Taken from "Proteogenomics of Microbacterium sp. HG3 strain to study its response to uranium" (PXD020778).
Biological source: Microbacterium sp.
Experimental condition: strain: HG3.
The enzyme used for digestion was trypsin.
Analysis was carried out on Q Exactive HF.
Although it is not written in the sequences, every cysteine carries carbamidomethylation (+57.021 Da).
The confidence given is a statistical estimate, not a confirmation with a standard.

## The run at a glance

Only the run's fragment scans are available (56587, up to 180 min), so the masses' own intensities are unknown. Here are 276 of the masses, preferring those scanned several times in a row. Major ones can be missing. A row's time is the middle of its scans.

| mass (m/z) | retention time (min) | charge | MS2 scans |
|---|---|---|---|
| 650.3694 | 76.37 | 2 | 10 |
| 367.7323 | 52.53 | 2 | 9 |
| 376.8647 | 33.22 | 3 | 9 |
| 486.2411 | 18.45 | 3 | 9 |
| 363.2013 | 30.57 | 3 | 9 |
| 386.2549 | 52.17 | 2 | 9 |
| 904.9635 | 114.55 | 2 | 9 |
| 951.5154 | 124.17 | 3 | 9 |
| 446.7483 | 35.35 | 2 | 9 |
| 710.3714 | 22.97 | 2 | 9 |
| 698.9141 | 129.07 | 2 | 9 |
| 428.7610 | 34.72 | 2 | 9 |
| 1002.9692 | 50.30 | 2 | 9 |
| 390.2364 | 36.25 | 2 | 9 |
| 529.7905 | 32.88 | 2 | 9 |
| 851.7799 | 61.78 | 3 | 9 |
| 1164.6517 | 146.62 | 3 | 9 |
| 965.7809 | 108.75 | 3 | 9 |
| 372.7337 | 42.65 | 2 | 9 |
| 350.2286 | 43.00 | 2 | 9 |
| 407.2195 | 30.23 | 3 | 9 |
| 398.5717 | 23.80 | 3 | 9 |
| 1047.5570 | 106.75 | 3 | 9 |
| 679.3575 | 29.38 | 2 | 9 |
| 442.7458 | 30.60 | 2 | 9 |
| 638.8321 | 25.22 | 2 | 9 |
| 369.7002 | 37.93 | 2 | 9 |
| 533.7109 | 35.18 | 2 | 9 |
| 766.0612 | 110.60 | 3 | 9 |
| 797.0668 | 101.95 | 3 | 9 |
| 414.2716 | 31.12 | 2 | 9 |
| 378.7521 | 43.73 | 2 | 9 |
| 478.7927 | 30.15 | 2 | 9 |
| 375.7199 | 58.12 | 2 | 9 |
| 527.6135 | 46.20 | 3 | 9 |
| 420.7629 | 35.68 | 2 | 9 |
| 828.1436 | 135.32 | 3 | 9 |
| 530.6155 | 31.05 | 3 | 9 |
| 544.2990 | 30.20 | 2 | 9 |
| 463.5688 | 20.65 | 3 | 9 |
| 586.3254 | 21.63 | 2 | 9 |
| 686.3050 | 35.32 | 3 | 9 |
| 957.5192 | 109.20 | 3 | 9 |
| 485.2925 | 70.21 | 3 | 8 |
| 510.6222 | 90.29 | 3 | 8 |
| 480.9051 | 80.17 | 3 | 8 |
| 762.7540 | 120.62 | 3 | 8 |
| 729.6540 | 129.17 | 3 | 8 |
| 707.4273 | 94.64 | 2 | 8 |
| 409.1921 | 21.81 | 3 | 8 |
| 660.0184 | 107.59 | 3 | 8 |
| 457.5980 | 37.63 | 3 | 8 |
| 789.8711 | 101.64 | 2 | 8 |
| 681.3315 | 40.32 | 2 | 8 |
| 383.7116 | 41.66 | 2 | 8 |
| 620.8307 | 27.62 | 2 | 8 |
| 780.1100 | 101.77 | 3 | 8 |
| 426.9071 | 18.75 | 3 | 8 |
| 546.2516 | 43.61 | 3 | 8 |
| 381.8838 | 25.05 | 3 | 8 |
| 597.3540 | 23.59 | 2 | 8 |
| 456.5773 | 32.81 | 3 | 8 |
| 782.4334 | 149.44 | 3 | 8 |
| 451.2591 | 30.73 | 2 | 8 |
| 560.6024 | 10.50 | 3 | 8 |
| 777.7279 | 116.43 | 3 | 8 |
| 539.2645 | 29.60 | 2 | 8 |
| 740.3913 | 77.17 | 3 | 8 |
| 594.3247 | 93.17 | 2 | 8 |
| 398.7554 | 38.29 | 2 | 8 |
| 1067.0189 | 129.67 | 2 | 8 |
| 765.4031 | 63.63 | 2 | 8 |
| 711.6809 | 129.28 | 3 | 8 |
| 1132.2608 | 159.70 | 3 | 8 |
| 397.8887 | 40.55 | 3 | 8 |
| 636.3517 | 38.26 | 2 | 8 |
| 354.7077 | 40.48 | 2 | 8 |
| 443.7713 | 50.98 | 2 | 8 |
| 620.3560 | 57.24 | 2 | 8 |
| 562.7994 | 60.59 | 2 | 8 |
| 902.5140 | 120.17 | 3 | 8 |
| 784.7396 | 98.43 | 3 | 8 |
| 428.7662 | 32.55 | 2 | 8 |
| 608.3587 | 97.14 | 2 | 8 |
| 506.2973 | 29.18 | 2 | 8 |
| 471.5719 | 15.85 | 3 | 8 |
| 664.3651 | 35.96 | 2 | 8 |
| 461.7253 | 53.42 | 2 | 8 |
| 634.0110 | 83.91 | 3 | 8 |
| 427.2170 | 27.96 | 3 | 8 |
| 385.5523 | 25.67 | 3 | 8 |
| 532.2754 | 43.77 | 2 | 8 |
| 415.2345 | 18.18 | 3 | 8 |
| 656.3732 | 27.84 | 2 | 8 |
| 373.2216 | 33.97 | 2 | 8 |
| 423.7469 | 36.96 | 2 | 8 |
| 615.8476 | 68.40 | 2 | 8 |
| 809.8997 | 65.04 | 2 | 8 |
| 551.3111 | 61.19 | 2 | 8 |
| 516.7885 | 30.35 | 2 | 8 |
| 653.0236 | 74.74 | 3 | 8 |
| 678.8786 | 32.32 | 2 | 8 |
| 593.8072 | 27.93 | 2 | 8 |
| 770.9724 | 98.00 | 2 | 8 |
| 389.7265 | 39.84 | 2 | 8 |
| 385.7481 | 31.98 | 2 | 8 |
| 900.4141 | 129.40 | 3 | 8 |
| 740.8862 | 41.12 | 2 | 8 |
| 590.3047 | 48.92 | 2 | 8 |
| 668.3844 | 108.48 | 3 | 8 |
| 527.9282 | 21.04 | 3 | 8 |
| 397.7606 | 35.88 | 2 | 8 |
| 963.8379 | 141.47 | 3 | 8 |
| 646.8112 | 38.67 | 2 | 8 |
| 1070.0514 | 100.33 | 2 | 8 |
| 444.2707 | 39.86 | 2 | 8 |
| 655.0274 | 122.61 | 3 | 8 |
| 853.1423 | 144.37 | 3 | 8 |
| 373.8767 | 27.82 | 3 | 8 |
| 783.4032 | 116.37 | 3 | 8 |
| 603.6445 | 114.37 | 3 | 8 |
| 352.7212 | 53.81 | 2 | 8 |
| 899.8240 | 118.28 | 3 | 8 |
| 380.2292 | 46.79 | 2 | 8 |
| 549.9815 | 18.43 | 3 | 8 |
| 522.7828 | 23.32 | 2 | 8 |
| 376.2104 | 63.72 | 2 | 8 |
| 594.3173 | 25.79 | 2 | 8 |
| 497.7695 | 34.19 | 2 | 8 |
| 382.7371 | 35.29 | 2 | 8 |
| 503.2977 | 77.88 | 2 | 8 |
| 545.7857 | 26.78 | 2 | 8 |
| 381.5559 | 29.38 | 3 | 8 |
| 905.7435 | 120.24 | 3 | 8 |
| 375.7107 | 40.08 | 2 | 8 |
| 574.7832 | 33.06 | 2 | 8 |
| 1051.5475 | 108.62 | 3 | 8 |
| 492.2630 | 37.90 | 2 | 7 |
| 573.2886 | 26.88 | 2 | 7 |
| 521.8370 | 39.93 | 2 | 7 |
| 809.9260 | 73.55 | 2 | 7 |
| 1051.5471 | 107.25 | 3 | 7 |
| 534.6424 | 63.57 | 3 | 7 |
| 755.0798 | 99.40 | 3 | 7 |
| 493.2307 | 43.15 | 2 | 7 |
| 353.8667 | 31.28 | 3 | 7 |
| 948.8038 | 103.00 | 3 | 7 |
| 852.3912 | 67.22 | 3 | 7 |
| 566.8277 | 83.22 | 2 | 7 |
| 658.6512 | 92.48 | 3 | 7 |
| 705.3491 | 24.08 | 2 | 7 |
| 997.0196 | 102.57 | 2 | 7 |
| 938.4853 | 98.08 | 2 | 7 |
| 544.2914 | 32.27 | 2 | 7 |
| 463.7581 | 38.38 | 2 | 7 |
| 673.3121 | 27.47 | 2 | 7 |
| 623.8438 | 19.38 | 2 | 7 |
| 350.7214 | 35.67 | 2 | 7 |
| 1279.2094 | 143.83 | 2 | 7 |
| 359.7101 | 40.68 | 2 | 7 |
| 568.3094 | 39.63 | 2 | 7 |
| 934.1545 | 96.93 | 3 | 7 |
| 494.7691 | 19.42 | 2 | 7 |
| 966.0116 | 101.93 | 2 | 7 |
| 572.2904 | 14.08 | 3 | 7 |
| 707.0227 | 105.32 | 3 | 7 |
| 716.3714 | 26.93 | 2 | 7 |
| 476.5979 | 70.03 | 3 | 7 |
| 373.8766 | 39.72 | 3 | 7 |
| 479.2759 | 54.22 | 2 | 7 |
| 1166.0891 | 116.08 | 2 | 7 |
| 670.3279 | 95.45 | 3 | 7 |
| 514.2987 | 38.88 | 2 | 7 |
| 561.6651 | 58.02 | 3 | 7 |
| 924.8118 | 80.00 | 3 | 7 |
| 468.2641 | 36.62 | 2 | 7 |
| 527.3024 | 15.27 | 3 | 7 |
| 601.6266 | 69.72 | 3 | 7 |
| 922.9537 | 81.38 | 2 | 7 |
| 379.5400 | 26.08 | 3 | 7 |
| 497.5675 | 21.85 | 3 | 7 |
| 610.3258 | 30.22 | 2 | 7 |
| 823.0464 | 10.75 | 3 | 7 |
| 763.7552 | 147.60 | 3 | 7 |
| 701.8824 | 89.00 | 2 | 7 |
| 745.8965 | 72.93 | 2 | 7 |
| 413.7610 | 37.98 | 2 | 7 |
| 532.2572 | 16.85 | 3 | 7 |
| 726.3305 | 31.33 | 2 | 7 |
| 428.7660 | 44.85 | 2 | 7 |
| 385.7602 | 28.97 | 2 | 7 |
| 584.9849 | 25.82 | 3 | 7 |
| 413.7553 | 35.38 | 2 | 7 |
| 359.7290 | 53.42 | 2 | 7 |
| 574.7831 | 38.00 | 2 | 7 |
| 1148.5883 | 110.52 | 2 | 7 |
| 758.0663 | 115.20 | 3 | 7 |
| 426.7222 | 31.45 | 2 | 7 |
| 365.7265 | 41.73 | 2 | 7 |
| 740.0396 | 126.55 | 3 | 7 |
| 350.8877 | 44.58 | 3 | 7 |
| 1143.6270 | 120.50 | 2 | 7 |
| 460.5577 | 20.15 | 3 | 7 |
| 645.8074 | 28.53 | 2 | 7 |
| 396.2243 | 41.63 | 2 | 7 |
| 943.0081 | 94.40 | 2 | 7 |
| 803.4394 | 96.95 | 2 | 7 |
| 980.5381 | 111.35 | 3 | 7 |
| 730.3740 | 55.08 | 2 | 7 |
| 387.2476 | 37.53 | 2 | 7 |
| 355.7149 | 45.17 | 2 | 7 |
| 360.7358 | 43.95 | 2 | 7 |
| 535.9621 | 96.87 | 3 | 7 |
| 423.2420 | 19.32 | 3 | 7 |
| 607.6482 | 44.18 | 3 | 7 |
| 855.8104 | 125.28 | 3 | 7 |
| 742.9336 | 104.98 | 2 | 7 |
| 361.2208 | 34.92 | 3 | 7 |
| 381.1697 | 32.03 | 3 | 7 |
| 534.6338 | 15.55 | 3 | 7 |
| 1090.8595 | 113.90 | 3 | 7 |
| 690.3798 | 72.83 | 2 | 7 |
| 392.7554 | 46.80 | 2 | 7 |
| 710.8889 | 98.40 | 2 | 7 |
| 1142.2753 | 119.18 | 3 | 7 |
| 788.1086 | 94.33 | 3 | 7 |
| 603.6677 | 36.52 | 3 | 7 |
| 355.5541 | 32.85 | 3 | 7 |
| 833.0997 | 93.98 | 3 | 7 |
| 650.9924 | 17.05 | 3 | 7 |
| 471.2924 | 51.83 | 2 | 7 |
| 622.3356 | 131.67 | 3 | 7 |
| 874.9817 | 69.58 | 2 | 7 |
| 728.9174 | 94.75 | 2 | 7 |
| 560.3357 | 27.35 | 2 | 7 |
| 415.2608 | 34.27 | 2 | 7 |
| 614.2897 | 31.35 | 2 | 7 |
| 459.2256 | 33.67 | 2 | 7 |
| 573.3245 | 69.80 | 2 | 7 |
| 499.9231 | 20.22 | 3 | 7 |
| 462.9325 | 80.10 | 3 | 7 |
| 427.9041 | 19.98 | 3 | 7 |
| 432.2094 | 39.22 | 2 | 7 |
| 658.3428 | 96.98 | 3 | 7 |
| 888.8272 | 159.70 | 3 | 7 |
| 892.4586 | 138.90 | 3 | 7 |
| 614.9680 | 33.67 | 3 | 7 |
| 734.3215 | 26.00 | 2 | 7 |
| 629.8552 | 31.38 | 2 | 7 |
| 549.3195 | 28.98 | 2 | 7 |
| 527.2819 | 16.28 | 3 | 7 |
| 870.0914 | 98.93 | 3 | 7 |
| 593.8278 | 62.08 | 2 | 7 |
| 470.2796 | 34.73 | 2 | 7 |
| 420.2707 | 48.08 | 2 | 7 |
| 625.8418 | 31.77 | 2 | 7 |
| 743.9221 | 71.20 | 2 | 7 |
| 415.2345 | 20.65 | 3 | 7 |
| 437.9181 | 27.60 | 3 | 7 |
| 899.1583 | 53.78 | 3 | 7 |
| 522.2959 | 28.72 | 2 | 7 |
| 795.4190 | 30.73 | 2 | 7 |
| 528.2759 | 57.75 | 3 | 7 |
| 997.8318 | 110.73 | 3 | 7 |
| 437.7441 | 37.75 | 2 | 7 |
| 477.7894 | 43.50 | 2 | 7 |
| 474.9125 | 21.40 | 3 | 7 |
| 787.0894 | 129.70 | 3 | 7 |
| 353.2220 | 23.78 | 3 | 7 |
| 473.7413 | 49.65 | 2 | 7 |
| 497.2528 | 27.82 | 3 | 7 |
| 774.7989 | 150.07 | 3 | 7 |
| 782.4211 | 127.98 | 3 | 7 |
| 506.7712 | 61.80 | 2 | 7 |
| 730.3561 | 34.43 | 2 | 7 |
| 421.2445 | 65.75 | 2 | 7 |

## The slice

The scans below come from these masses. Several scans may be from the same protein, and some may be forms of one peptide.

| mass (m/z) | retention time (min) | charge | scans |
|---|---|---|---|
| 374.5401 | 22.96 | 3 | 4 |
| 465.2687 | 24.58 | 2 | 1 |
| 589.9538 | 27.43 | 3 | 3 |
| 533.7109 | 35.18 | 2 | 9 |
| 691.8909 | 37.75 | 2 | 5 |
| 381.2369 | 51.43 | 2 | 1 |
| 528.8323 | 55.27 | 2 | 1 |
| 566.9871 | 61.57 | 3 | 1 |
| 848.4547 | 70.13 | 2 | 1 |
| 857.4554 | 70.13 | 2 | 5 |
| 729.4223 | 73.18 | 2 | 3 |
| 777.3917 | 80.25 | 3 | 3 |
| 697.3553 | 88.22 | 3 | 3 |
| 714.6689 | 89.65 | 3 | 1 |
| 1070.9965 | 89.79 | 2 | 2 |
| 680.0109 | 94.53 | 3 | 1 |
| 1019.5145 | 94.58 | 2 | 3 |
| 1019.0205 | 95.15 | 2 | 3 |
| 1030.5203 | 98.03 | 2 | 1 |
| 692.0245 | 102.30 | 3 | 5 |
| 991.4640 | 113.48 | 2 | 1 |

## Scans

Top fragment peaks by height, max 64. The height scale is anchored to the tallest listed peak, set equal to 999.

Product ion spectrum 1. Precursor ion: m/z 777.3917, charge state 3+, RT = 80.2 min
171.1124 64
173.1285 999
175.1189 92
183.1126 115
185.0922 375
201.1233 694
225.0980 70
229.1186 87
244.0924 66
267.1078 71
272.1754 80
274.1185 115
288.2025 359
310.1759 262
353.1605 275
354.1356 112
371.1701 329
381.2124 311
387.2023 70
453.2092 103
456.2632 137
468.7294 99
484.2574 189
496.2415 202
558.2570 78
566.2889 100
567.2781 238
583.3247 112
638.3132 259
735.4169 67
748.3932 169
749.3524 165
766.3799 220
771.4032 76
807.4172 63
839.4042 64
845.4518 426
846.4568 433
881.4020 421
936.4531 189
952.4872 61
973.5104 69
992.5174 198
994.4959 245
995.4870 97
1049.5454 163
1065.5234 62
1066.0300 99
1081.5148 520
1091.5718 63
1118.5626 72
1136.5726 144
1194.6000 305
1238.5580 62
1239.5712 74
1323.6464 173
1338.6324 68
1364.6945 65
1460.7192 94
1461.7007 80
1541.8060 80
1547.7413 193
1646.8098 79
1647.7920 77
Sequence: VTPSWIVSHEISLDQAADAYK 99%
Ions assigned: y2 310.18, y3 381.21, y4 496.24, y5 567.28, y6 638.31, y7 766.38, y8 881.40, y9 994.50, y10 1081.51, y11 1194.60, y12 1323.65, y13 1460.72, y14 1547.74, y15 1646.81, y19^2+ 1065.52, b2 201.12, b10 1136.57, y7-NH3 749.35, b2-H2O 183.11, b10-H2O 1118.56, a2 173.13, p-H2O^3+ 771.40, internal PS 185.09, internal SH 225.10, internal LD 229.12, internal DQ 244.09, internal HE 267.11, internal SW 274.12, internal PSW-H2O 353.16, internal PSW 371.17, internal SWI 387.20, internal VSHE 453.21, internal PSWI 484.26, internal PSWIV 583.32, y19^2+ isotope 1066.03

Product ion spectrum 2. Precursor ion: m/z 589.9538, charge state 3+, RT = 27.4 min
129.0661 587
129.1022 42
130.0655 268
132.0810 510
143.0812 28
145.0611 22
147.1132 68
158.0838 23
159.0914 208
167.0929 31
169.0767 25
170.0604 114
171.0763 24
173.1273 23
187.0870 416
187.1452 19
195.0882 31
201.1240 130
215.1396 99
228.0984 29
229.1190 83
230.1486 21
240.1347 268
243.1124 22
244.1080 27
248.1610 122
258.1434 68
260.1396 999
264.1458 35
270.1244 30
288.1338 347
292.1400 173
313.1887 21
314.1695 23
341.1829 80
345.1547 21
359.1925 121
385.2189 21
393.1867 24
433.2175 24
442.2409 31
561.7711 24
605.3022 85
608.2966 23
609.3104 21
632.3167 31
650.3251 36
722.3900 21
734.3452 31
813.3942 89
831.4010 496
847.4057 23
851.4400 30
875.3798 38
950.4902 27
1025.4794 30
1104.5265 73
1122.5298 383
Sequence: TWGSLTPGHPEYGHTK 98%
Source protein: Transketolase (MLI01_27340, A0A4Y4BAK9, Microbacterium maritypicum)
Ions assigned: y1 147.11, y2 248.16, y3 385.22, y4 442.24, y5 605.30, y6 734.35, y7 831.40, y9 1025.48, y10 1122.53, y10^2+ 561.77, b2 288.13, b3 345.15, y1-H2O 129.10, y2-H2O 230.15, y7-H2O 813.39, y10-H2O 1104.53, b2-H2O 270.12, a2 260.14, internal GS 145.06, internal GH-CO 167.09, internal SL-CO 173.13, internal LT-CO 187.15, internal GH 195.09, internal SL 201.12, internal LT 215.14, internal GSL-H2O 240.13, internal WG 244.11, internal GSL 258.14, internal PGH 292.14, internal GSLT 359.19, internal TPGH 393.19, imm. W 159.09

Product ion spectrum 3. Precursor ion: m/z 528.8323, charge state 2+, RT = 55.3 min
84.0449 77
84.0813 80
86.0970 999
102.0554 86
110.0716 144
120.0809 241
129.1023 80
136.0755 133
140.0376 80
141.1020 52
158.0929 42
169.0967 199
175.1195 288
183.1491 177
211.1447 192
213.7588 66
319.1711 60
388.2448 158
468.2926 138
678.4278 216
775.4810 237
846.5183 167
Sequence: IPAPPLPPVR 99%
Ions assigned: y1 175.12, y4 468.29, y6 678.43, y7 775.48, y7^2+ 388.24, y8 846.52, b2 211.14, y1-NH3 158.09, a2 183.15, internal PA-CO 141.10, internal PA 169.10, imm. L/I 86.10

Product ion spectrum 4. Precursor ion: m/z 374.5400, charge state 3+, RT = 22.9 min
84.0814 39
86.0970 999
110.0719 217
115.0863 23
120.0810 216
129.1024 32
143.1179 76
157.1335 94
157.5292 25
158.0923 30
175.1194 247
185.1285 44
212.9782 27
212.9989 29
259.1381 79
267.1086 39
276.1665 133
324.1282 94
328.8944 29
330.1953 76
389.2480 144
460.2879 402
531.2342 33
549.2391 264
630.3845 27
Sequence: HEGPAGIALTR 99%
Source protein: Transketolase (MLI01_27340, A0A4Y4BAK9, Microbacterium maritypicum)
Ions assigned: y1 175.12, y2 276.17, y3 389.25, y4 460.29, y6 630.38, b2 267.11, b3 324.13, b6 549.24, y1-NH3 158.09, y2-NH3 259.14, b6-H2O 531.23, internal IA-CO 157.13, internal IA 185.13, imm. L/I 86.10, imm. H 110.07

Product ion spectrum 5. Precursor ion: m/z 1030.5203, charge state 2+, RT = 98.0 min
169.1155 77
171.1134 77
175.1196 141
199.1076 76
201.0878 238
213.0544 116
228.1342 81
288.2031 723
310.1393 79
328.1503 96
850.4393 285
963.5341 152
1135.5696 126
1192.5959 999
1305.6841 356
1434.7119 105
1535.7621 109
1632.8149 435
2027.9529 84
Sequence: EAINPTEIGGDISGGVFDIR 99%
Ions assigned: y1 175.12, y2 288.20, y8 850.44, y9 963.53, y11 1135.57, y12 1192.60, y13 1305.68, y14 1434.71, y15 1535.76, y16 1632.81, b2 201.09, internal IG 171.11, internal PT 199.11, internal IN 228.13, internal PTE-H2O 310.14, internal PTE 328.15

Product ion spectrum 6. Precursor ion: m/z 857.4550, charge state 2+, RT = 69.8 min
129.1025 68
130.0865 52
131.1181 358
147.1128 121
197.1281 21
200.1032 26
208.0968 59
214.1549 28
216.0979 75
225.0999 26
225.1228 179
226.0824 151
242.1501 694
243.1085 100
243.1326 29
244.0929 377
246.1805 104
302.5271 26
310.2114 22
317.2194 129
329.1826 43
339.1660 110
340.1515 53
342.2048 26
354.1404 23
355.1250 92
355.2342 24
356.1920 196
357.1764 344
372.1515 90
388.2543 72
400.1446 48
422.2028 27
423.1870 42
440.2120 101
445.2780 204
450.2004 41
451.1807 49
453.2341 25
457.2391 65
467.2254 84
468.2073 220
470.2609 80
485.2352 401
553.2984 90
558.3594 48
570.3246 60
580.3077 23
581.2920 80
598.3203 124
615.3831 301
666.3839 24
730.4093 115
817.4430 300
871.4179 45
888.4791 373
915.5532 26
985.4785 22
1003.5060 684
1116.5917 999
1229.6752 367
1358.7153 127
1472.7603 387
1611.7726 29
Sequence: LQNEILDASN[+0.9840]GLGAAVK 99%
Source protein: 30S ribosomal protein S7 (rpsG, A0ACD4B4C4, Microbacterium maritypicum)
Ions assigned: y1 147.11, y2 246.18, y3 317.22, y4 388.25, y5 445.28, y6 558.36, y7 615.38, y8 730.41, y9 817.44, y10 888.48, y11 1003.51, y12 1116.59, y13 1229.68, y14 1358.72, y15 1472.76, b2 242.15, b3 356.19, b4 485.24, b5 598.32, y1-H2O 129.10, y1-NH3 130.09, b2-NH3 225.12, b3-NH3 339.17, b4-H2O 467.23, b4-NH3 468.21, b5-H2O 580.31, b5-NH3 581.29, a2 214.15, a4 457.24, a5 570.32, internal GAA 200.10, internal NE-CO 216.10, internal NE-H2O 226.08, internal QN 243.11, internal EI 243.13, internal NE 244.09, internal ILD 342.20, internal QNE-H2O 354.14, internal NEI 357.18, internal QNE 372.15, internal NEIL 470.26

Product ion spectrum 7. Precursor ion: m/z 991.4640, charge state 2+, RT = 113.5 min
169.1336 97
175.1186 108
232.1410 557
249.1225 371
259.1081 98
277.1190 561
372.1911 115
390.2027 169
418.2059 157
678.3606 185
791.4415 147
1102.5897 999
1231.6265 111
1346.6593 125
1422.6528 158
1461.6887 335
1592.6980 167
Sequence: EFLMDDEPVDIFIADGR 99%
Ions assigned: y1 175.12, y2 232.14, y4 418.21, y6 678.36, y7 791.44, y10 1102.59, y11 1231.63, y12 1346.66, y13 1461.69, b2 277.12, b3 390.20, b2-H2O 259.11, b3-H2O 372.19, a2 249.12

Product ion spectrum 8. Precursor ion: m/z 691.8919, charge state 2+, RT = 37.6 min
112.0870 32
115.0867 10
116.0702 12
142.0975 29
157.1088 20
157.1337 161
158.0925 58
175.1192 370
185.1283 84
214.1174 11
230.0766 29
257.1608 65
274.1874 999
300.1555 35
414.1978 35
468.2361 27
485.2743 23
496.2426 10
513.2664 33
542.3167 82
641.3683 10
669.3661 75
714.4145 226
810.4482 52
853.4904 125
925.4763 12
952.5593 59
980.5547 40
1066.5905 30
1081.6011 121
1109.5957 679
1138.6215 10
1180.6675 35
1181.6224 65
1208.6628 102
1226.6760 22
Sequence: ALDNVRPTLEVR 99%
Source protein: 30S ribosomal protein S7 (rpsG, A0ACD4B4C4, Microbacterium maritypicum)
Ions assigned: y1 175.12, y2 274.19, y6 714.41, y9^2+ 542.32, b2 185.13, b3 300.16, b4 414.20, b5 513.27, b6 669.37, b9 980.55, b10 1109.60, b11 1208.66, y1-H2O 157.11, y1-NH3 158.09, y2-NH3 257.16, y7-NH3 853.49, y8-NH3 952.56, y9-NH3 1066.59, y10-NH3 1181.62, b5-NH3 496.24, a2 157.13, a5 485.27, a6 641.37, a10 1081.60, a11 1180.67, internal NV 214.12, internal DN 230.08, imm. R-NH3 112.09

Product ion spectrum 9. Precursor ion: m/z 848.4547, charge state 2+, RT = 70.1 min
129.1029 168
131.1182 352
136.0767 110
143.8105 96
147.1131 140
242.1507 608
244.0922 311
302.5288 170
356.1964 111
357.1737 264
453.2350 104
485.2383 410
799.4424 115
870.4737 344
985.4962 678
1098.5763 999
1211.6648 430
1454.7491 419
Relative to scan 6, this peptide measures about 18.00 Da lighter. Recurring here: that scan's b2, b3, b4 and y1. Shifted by that mass: that scan's y9 to 799.44, y10 to 870.47, y11 to 985.50, y12 to 1098.58, y13 to 1211.66.
Sequence: LQNEILDASN[-17.0265]GLGAAVK 65%
Source protein: 30S ribosomal protein S7 (rpsG, A0ACD4B4C4, Microbacterium maritypicum), if the peptide is right
Ions assigned: y1 147.11, y9 799.44, y10 870.47, y11 985.50, y12 1098.58, y13 1211.66, y15 1454.75, b2 242.15, b3 356.20, b4 485.24, y1-H2O 129.10, internal NE 244.09

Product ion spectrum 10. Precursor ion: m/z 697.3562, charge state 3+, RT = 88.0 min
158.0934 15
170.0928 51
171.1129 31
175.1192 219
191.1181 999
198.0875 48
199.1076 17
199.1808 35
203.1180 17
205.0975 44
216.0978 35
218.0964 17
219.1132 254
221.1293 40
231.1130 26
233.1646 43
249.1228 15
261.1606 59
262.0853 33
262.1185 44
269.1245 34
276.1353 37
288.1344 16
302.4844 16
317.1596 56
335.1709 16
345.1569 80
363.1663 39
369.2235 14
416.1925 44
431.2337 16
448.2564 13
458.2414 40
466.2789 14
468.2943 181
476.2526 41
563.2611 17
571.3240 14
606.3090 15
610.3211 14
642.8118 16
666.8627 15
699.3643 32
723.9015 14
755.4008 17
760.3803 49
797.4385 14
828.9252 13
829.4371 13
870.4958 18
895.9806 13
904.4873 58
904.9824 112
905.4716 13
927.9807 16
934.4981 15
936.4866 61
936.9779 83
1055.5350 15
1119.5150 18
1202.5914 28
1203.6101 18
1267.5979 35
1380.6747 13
Sequence: AFGGTFLIFSDYM[+15.9949]RPPVR 90%
Source protein: Transketolase (MLI01_27340, A0A4Y4BAK9, Microbacterium maritypicum)
Ions assigned: y1 175.12, y4 468.29, y7 934.50, y12^2+ 755.40, y13^2+ 828.93, y16^2+ 936.49, b2 219.11, b3 276.14, y1-NH3 158.09, y7-CH4SO 870.50, y9-NH3 1119.52, y16-CH4SO^2+ 904.49, b5-H2O 416.19, b6-H2O 563.26, a2 191.12, internal GGT-H2O 198.09, internal FG 205.10, internal GGT 216.10, internal TF-CO 221.13, internal TF-H2O 231.11, internal FL-CO 233.16, internal TF 249.12, internal FL 261.16, internal FGG 262.12, internal FGGT 363.17, y16-CH4SO^2+ isotope 904.98

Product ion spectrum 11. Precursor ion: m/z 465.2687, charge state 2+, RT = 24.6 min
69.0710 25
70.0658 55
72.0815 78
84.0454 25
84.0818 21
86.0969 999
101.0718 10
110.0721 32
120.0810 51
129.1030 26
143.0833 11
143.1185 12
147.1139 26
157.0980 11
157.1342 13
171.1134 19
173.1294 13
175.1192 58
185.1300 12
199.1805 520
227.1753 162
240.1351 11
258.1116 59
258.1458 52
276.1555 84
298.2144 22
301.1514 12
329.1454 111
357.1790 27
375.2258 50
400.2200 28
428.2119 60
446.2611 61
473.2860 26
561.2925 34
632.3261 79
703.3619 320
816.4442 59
Sequence: ILAADAVEK 99%
Source protein: Transketolase (MLI01_27340, A0A4Y4BAK9, Microbacterium maritypicum)
Ions assigned: y1 147.11, y2 276.16, y3 375.23, y4 446.26, y5 561.29, y6 632.33, y7 703.36, y8 816.44, b2 227.18, b3 298.21, y1-H2O 129.10, y2-H2O 258.15, y8-NH3^2+ 400.22, a2 199.18, internal AA 143.08, internal AV-CO 143.12, internal LA-CO 157.13, internal AV 171.11, internal LA 185.13, internal AADA 329.15, internal ADAV 357.18, imm. V 72.08, imm. E-H2O 84.05, imm. K-NH3 84.08, imm. L/I 86.10

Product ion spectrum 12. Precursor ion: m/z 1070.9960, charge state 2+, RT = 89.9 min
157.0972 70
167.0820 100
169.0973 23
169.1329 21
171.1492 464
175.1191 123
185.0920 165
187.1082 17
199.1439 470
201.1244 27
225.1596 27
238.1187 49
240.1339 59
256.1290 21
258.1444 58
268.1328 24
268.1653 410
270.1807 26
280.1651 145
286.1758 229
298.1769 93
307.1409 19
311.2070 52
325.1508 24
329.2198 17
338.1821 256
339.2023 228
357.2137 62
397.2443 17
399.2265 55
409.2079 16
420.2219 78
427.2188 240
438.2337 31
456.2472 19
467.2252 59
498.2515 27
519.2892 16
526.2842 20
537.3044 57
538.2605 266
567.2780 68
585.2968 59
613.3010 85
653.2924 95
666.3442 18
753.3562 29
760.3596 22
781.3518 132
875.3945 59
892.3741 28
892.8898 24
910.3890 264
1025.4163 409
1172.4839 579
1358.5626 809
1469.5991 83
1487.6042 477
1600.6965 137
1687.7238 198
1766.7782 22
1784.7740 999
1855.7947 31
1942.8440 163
Sequence: VVSAPSLEWFDEQDAEYR 98%
Source protein: Transketolase (MLI01_27340, A0A4Y4BAK9, Microbacterium maritypicum)
Ions assigned: y1 175.12, y2 338.18, y3 467.23, y4 538.26, y5 653.29, y6 781.35, y7 910.39, y8 1025.42, y9 1172.48, y10 1358.56, y11 1487.60, y12 1600.70, y13 1687.72, y14 1784.77, y14^2+ 892.89, y16 1942.84, b2 199.14, b3 286.18, b4 357.21, y7-H2O 892.37, y11-H2O 1469.60, y14-H2O 1766.78, b3-H2O 268.17, b4-H2O 339.20, a2 171.15, a4 329.22, internal PS-CO 157.10, internal PS-H2O 167.08, internal AP 169.10, internal PS 185.09, internal VS 187.11, internal SL 201.12, internal SAP-H2O 238.12, internal VSA-H2O 240.13, internal SAP 256.13, internal VSA 258.14, internal PSL-H2O 280.17, internal PSL 298.18, internal PSLE 427.22, internal PSLEW 613.30

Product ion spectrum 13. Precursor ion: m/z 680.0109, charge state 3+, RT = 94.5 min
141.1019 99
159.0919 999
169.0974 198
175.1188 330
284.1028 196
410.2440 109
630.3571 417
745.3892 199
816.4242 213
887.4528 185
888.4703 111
Sequence: WNPAIQPASWAAN[+0.9840]GLLGDR 90%
Ions assigned: y1 175.12, y6 630.36, y7 745.39, y8 816.42, y9 887.45, b2-NH3 284.10, internal PA-CO 141.10, internal PA 169.10, imm. W 159.09

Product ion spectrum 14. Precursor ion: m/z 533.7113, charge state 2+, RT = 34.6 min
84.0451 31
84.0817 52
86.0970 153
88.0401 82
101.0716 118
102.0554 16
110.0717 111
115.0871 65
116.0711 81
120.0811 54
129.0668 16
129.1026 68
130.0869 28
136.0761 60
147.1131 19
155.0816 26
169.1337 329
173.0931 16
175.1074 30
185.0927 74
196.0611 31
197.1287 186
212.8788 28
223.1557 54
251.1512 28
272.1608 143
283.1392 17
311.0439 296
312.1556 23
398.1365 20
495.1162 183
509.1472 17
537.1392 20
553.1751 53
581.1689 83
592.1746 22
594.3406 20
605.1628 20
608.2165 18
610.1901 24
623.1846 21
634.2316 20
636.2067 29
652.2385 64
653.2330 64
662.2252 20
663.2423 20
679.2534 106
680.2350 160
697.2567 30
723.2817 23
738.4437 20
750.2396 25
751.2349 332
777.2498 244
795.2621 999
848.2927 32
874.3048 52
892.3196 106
Sequence: not identified

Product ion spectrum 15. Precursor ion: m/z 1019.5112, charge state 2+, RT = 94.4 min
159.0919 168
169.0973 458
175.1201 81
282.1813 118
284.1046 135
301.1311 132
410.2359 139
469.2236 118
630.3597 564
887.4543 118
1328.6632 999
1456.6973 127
Same neutral mass as scan 13, in a different charge state and at about the same time. Recurring here: scan 13's y1, y6 and y9.
Sequence: WNPAIQPASWAAN[+0.9840]GLLGDR 90%
Ions assigned: y1 175.12, y6 630.36, y9 887.45, y13 1328.66, b2 301.13, b4 469.22, b2-NH3 284.10, internal PA 169.10, internal PAI 282.18, imm. W 159.09

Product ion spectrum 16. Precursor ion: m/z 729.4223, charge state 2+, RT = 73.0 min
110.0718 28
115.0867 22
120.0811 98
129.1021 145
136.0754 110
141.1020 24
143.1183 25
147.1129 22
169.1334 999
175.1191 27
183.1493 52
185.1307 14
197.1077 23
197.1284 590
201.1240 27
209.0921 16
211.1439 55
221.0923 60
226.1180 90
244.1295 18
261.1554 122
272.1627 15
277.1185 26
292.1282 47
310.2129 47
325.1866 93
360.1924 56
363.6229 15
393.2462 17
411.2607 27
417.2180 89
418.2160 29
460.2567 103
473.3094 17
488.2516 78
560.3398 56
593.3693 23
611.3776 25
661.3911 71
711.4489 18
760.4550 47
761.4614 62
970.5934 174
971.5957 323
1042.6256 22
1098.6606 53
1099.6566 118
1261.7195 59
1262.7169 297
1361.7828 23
Sequence: PVYGAPIVTSLVNK 99%
Source protein: 30S ribosomal protein S7 (rpsG, A0ACD4B4C4, Microbacterium maritypicum)
Ions assigned: y1 147.11, y2 261.16, y4 473.31, y5 560.34, y6 661.39, y7 760.46, y9 970.59, y11 1098.66, y12 1261.72, b2 197.13, b3 360.19, b4 417.22, b5 488.25, y1-H2O 129.10, y2-NH3 244.13, a2 169.13, a5 460.26, internal PI-CO 183.15, internal VT 201.12, internal PI 211.14, internal YG 221.09, internal GAP 226.12, internal YGA 292.13, internal PIV 310.21, internal PIVT 411.26, internal PIVTSL 611.38, imm. Y 136.08

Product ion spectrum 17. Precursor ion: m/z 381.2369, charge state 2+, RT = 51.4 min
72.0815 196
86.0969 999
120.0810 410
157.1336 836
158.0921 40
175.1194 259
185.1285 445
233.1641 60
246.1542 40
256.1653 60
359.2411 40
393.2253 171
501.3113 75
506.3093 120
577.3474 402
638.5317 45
Sequence: ALAIAFR 90%
Source protein: DNA topoisomerase (F6W70_07360, A0AAD3ZZY0, Microbacterium maritypicum)
Ions assigned: y1 175.12, y3 393.23, y4 506.31, y5 577.35, b2 185.13, b3 256.17, y1-NH3 158.09, a2 157.13, imm. L/I 86.10, imm. F 120.08

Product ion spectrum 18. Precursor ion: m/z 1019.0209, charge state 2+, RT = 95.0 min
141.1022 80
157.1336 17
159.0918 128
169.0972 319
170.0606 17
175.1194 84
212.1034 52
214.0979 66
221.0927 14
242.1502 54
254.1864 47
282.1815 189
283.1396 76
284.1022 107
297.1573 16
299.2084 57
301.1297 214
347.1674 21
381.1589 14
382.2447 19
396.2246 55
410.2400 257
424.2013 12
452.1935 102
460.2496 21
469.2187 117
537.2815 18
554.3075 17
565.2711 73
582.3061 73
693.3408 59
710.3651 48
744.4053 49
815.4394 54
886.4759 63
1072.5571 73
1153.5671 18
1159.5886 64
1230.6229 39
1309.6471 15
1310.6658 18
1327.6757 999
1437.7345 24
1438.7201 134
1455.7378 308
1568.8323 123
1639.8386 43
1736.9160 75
Relative to scan 15, this peptide measures about 0.98 Da lighter. Recurring here: scan 15's b2, b4 and y1. Shifted by that mass: scan 15's y9 to 886.48, y13 to 1327.68.
Sequence: WNPAIQPASWAANGLLGDR 99%
Ions assigned: y1 175.12, y3 347.17, y4 460.25, y7 744.41, y8 815.44, y9 886.48, y10 1072.56, y11 1159.59, y12 1230.62, y13 1327.68, y14 1455.74, y15 1568.83, y16 1639.84, y17 1736.92, b2 301.13, b4 469.22, b5 582.31, b6 710.37, y13-NH3 1310.67, y14-H2O 1437.73, y14-NH3 1438.72, b2-NH3 284.10, b3-NH3 381.16, b4-NH3 452.19, b5-NH3 565.27, b6-NH3 693.34, a5 554.31, internal PA-CO 141.10, internal PA 169.10, internal NP 212.10, internal IQ 242.15, internal PAI 282.18, internal NPA 283.14, internal QPA 297.16, internal NPAI 396.22, internal PAIQ 410.24, imm. W 159.09

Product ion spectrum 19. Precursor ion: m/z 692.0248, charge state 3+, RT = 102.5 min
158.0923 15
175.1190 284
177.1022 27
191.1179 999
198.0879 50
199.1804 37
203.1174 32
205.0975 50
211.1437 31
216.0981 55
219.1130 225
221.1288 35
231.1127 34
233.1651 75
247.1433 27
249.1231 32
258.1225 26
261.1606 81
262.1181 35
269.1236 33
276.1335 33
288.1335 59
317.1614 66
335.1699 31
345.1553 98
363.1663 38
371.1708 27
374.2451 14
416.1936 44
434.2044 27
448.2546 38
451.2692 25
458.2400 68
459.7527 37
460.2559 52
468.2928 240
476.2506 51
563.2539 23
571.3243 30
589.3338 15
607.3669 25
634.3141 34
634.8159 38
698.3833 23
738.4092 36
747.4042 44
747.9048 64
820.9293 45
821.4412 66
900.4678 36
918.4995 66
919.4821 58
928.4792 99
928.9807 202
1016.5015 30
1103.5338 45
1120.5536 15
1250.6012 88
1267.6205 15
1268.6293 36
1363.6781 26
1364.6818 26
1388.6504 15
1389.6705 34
Against scan 10, this peptide measures about 15.99 Da lighter. The peaks in common include that scan's b2, b3, y1 and y4. Moved by the same mass, divided by the ion's charge: scan 10's y7 to 918.50, y12^2+ to 747.40, y13^2+ to 820.93, y16^2+ to 928.48.
Sequence: AFGGTFLIFSDYMRPPVR 99%
Source protein: Transketolase (MLI01_27340, A0A4Y4BAK9, Microbacterium maritypicum)
Ions assigned: y1 175.12, y4 468.29, y7 918.50, y7^2+ 459.75, y9 1120.55, y10 1267.62, y10^2+ 634.31, y12^2+ 747.40, y13^2+ 820.93, y16^2+ 928.48, b2 219.11, b3 276.13, b5 434.20, y1-NH3 158.09, y4-NH3 451.27, y5-NH3 607.37, y6-NH3 738.41, y8-NH3 1016.50, y9-NH3 1103.53, y10-NH3 1250.60, y11-NH3 1363.68, y16-H2O^2+ 919.48, b3-H2O 258.12, b5-H2O 416.19, b6-H2O 563.25, a2 191.12, internal FG-CO 177.10, internal GGT-H2O 198.09, internal FG 205.10, internal GGT 216.10, internal TF-CO 221.13, internal TF-H2O 231.11, internal FL-CO 233.17, internal TF 249.12, internal FL 261.16, internal FGG 262.12, internal FGGT 363.17, internal FLI 374.25, y10^2+ isotope 634.82, y12^2+ isotope 747.90, y16^2+ isotope 928.98, y11-NH3 isotope 1364.68

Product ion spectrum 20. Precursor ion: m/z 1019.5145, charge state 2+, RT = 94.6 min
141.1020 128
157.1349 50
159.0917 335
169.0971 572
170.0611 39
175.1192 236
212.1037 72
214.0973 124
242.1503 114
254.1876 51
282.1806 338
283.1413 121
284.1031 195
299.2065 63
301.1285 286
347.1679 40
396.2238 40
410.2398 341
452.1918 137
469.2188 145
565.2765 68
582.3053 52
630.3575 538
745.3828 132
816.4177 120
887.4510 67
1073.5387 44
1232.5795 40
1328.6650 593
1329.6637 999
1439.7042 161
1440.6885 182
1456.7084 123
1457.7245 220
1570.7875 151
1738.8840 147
Same neutral mass as scan 13, in a different charge state and at about the same time. Recurring here: that scan's y1, y6, y7, y8 and y9.
Sequence: WNPAIQPASWAAN[+0.9840]GLLGDR 99%
Ions assigned: y1 175.12, y3 347.17, y6 630.36, y7 745.38, y8 816.42, y9 887.45, y10 1073.54, y13 1328.67, y14 1456.71, b2 301.13, b4 469.22, b5 582.31, y14-NH3 1439.70, b2-NH3 284.10, b4-NH3 452.19, b5-NH3 565.28, internal PA-CO 141.10, internal PA 169.10, internal NP 212.10, internal IQ 242.15, internal PAI 282.18, internal NPA 283.14, internal NPAI 396.22, internal PAIQ 410.24, imm. W 159.09

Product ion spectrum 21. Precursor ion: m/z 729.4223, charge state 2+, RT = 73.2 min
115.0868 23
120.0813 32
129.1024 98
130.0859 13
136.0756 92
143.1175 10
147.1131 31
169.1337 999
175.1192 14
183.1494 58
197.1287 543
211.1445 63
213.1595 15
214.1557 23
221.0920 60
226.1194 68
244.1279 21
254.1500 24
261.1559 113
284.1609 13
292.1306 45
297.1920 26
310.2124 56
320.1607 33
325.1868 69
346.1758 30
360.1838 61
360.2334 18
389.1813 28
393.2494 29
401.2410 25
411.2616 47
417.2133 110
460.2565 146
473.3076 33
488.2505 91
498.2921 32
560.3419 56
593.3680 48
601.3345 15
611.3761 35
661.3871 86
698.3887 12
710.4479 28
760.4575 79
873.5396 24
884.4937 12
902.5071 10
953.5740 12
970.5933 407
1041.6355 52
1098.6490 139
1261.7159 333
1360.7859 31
Same precursor as scan 16 and at about the same time. Shared peaks include that scan's y2, y4, y5, y6, y7, y9, y11 and y12.
Sequence: PVYGAPIVTSLVNK 99%
Source protein: 30S ribosomal protein S7 (rpsG, A0ACD4B4C4, Microbacterium maritypicum)
Ions assigned: y1 147.11, y2 261.16, y4 473.31, y5 560.34, y6 661.39, y7 760.46, y8 873.54, y9 970.59, y10 1041.64, y11 1098.65, y12 1261.72, y13 1360.79, b2 197.13, b4 417.21, b5 488.25, b7 698.39, y1-H2O 129.10, y1-NH3 130.09, y2-NH3 244.13, y9-NH3 953.57, a2 169.13, a5 460.26, internal PI-CO 183.15, internal PI 211.14, internal IV 213.16, internal YG 221.09, internal GAP 226.12, internal YGA 292.13, internal PIV 310.21, internal VYG 320.16, internal YGAP 389.18, internal IVTS 401.24, internal PIVT 411.26, internal PIVTS 498.29, internal PIVTSL 611.38, imm. Y 136.08

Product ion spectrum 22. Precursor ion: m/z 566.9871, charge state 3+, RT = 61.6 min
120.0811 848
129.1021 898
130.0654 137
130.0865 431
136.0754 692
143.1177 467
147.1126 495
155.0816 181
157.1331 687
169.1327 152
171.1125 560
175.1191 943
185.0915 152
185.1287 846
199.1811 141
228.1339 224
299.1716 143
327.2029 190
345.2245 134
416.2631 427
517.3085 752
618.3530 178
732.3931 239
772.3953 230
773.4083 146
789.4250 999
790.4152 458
Sequence: LAVQAAATALGNTTAVAR 90%
Source protein: DNA topoisomerase (F6W70_07360, A0AAD3ZZY0, Microbacterium maritypicum)
Ions assigned: y1 175.12, y3 345.22, y4 416.26, y5 517.31, y6 618.35, y7 732.39, y8 789.43, b2 185.13, y8-NH3 772.40, a2 157.13, internal AV-CO 143.12, internal AV 171.11, internal VQ 228.13, internal AVQ 299.17

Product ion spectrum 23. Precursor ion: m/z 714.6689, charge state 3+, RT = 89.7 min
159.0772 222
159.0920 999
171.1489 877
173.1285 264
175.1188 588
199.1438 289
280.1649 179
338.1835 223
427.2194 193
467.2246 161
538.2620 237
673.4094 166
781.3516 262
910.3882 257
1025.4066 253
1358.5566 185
Sequence: VVSAPSLEWFDEQDAEYR selected as M+1 95%
Source protein: Transketolase (MLI01_27340, A0A4Y4BAK9, Microbacterium maritypicum)
Ions assigned: y1 175.12, y2 338.18, y3 467.22, y4 538.26, y6 781.35, y7 910.39, y8 1025.41, y10 1358.56, b2 199.14, a2 171.15, internal SA 159.08, internal PSLE 427.22, imm. W 159.09

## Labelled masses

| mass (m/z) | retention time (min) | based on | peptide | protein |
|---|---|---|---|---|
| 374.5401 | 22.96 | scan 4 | HEGPAGIALTR | Transketolase (A0A4Y4BAK9) |
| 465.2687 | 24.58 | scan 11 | ILAADAVEK | Transketolase (A0A4Y4BAK9) |
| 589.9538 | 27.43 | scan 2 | TWGSLTPGHPEYGHTK | Transketolase (A0A4Y4BAK9) |
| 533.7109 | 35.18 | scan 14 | not assigned | - |
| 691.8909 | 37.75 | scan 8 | ALDNVRPTLEVR | rpsG |
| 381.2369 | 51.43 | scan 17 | ALAIAFR | DNA topoisomerase (A0AAD3ZZY0) |
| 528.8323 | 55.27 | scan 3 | IPAPPLPPVR | - |
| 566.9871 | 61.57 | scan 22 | LAVQAAATALGNTTAVAR | DNA topoisomerase (A0AAD3ZZY0) |
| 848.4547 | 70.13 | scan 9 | LQNEILDASN[-17.0265]GLGAAVK (uncertain) | rpsG, if the peptide is right |
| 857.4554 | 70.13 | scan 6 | LQNEILDASN[+0.9840]GLGAAVK | rpsG |
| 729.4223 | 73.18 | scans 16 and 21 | PVYGAPIVTSLVNK | rpsG |
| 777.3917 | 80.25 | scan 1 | VTPSWIVSHEISLDQAADAYK | - |
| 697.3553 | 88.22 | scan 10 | AFGGTFLIFSDYM[+15.9949]RPPVR | Transketolase (A0A4Y4BAK9) |
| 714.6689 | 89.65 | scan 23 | VVSAPSLEWFDEQDAEYR selected as M+1 | Transketolase (A0A4Y4BAK9) |
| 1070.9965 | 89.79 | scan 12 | VVSAPSLEWFDEQDAEYR | Transketolase (A0A4Y4BAK9) |
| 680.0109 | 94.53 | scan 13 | WNPAIQPASWAAN[+0.9840]GLLGDR | - |
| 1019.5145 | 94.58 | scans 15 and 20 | WNPAIQPASWAAN[+0.9840]GLLGDR | - |
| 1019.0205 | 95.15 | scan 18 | WNPAIQPASWAANGLLGDR | - |
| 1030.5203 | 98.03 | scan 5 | EAINPTEIGGDISGGVFDIR | - |
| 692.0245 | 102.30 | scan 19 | AFGGTFLIFSDYMRPPVR | Transketolase (A0A4Y4BAK9) |
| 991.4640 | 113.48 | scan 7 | EFLMDDEPVDIFIADGR | - |

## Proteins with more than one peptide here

- Scans 2, 4, 10, 11, 12, 19 and 23: 5 peptides of Transketolase (MLI01_27340, A0A4Y4BAK9, Microbacterium maritypicum). These scans cover residues 21-29, 100-115, 453-470, 534-544 and 613-630 of its 705 residues.
- Scans 6, 8, 16 and 21: 3 peptides of 30S ribosomal protein S7 (rpsG, A0ACD4B4C4, Microbacterium maritypicum). These scans cover residues 16-29, 65-76 and 120-136 of its 156 residues. Scan 9 may belong here too.
- Scans 17 and 22: 2 peptides of DNA topoisomerase (F6W70_07360, A0AAD3ZZY0, Microbacterium maritypicum). These scans cover residues 123-129 and 269-286 of its 337 residues.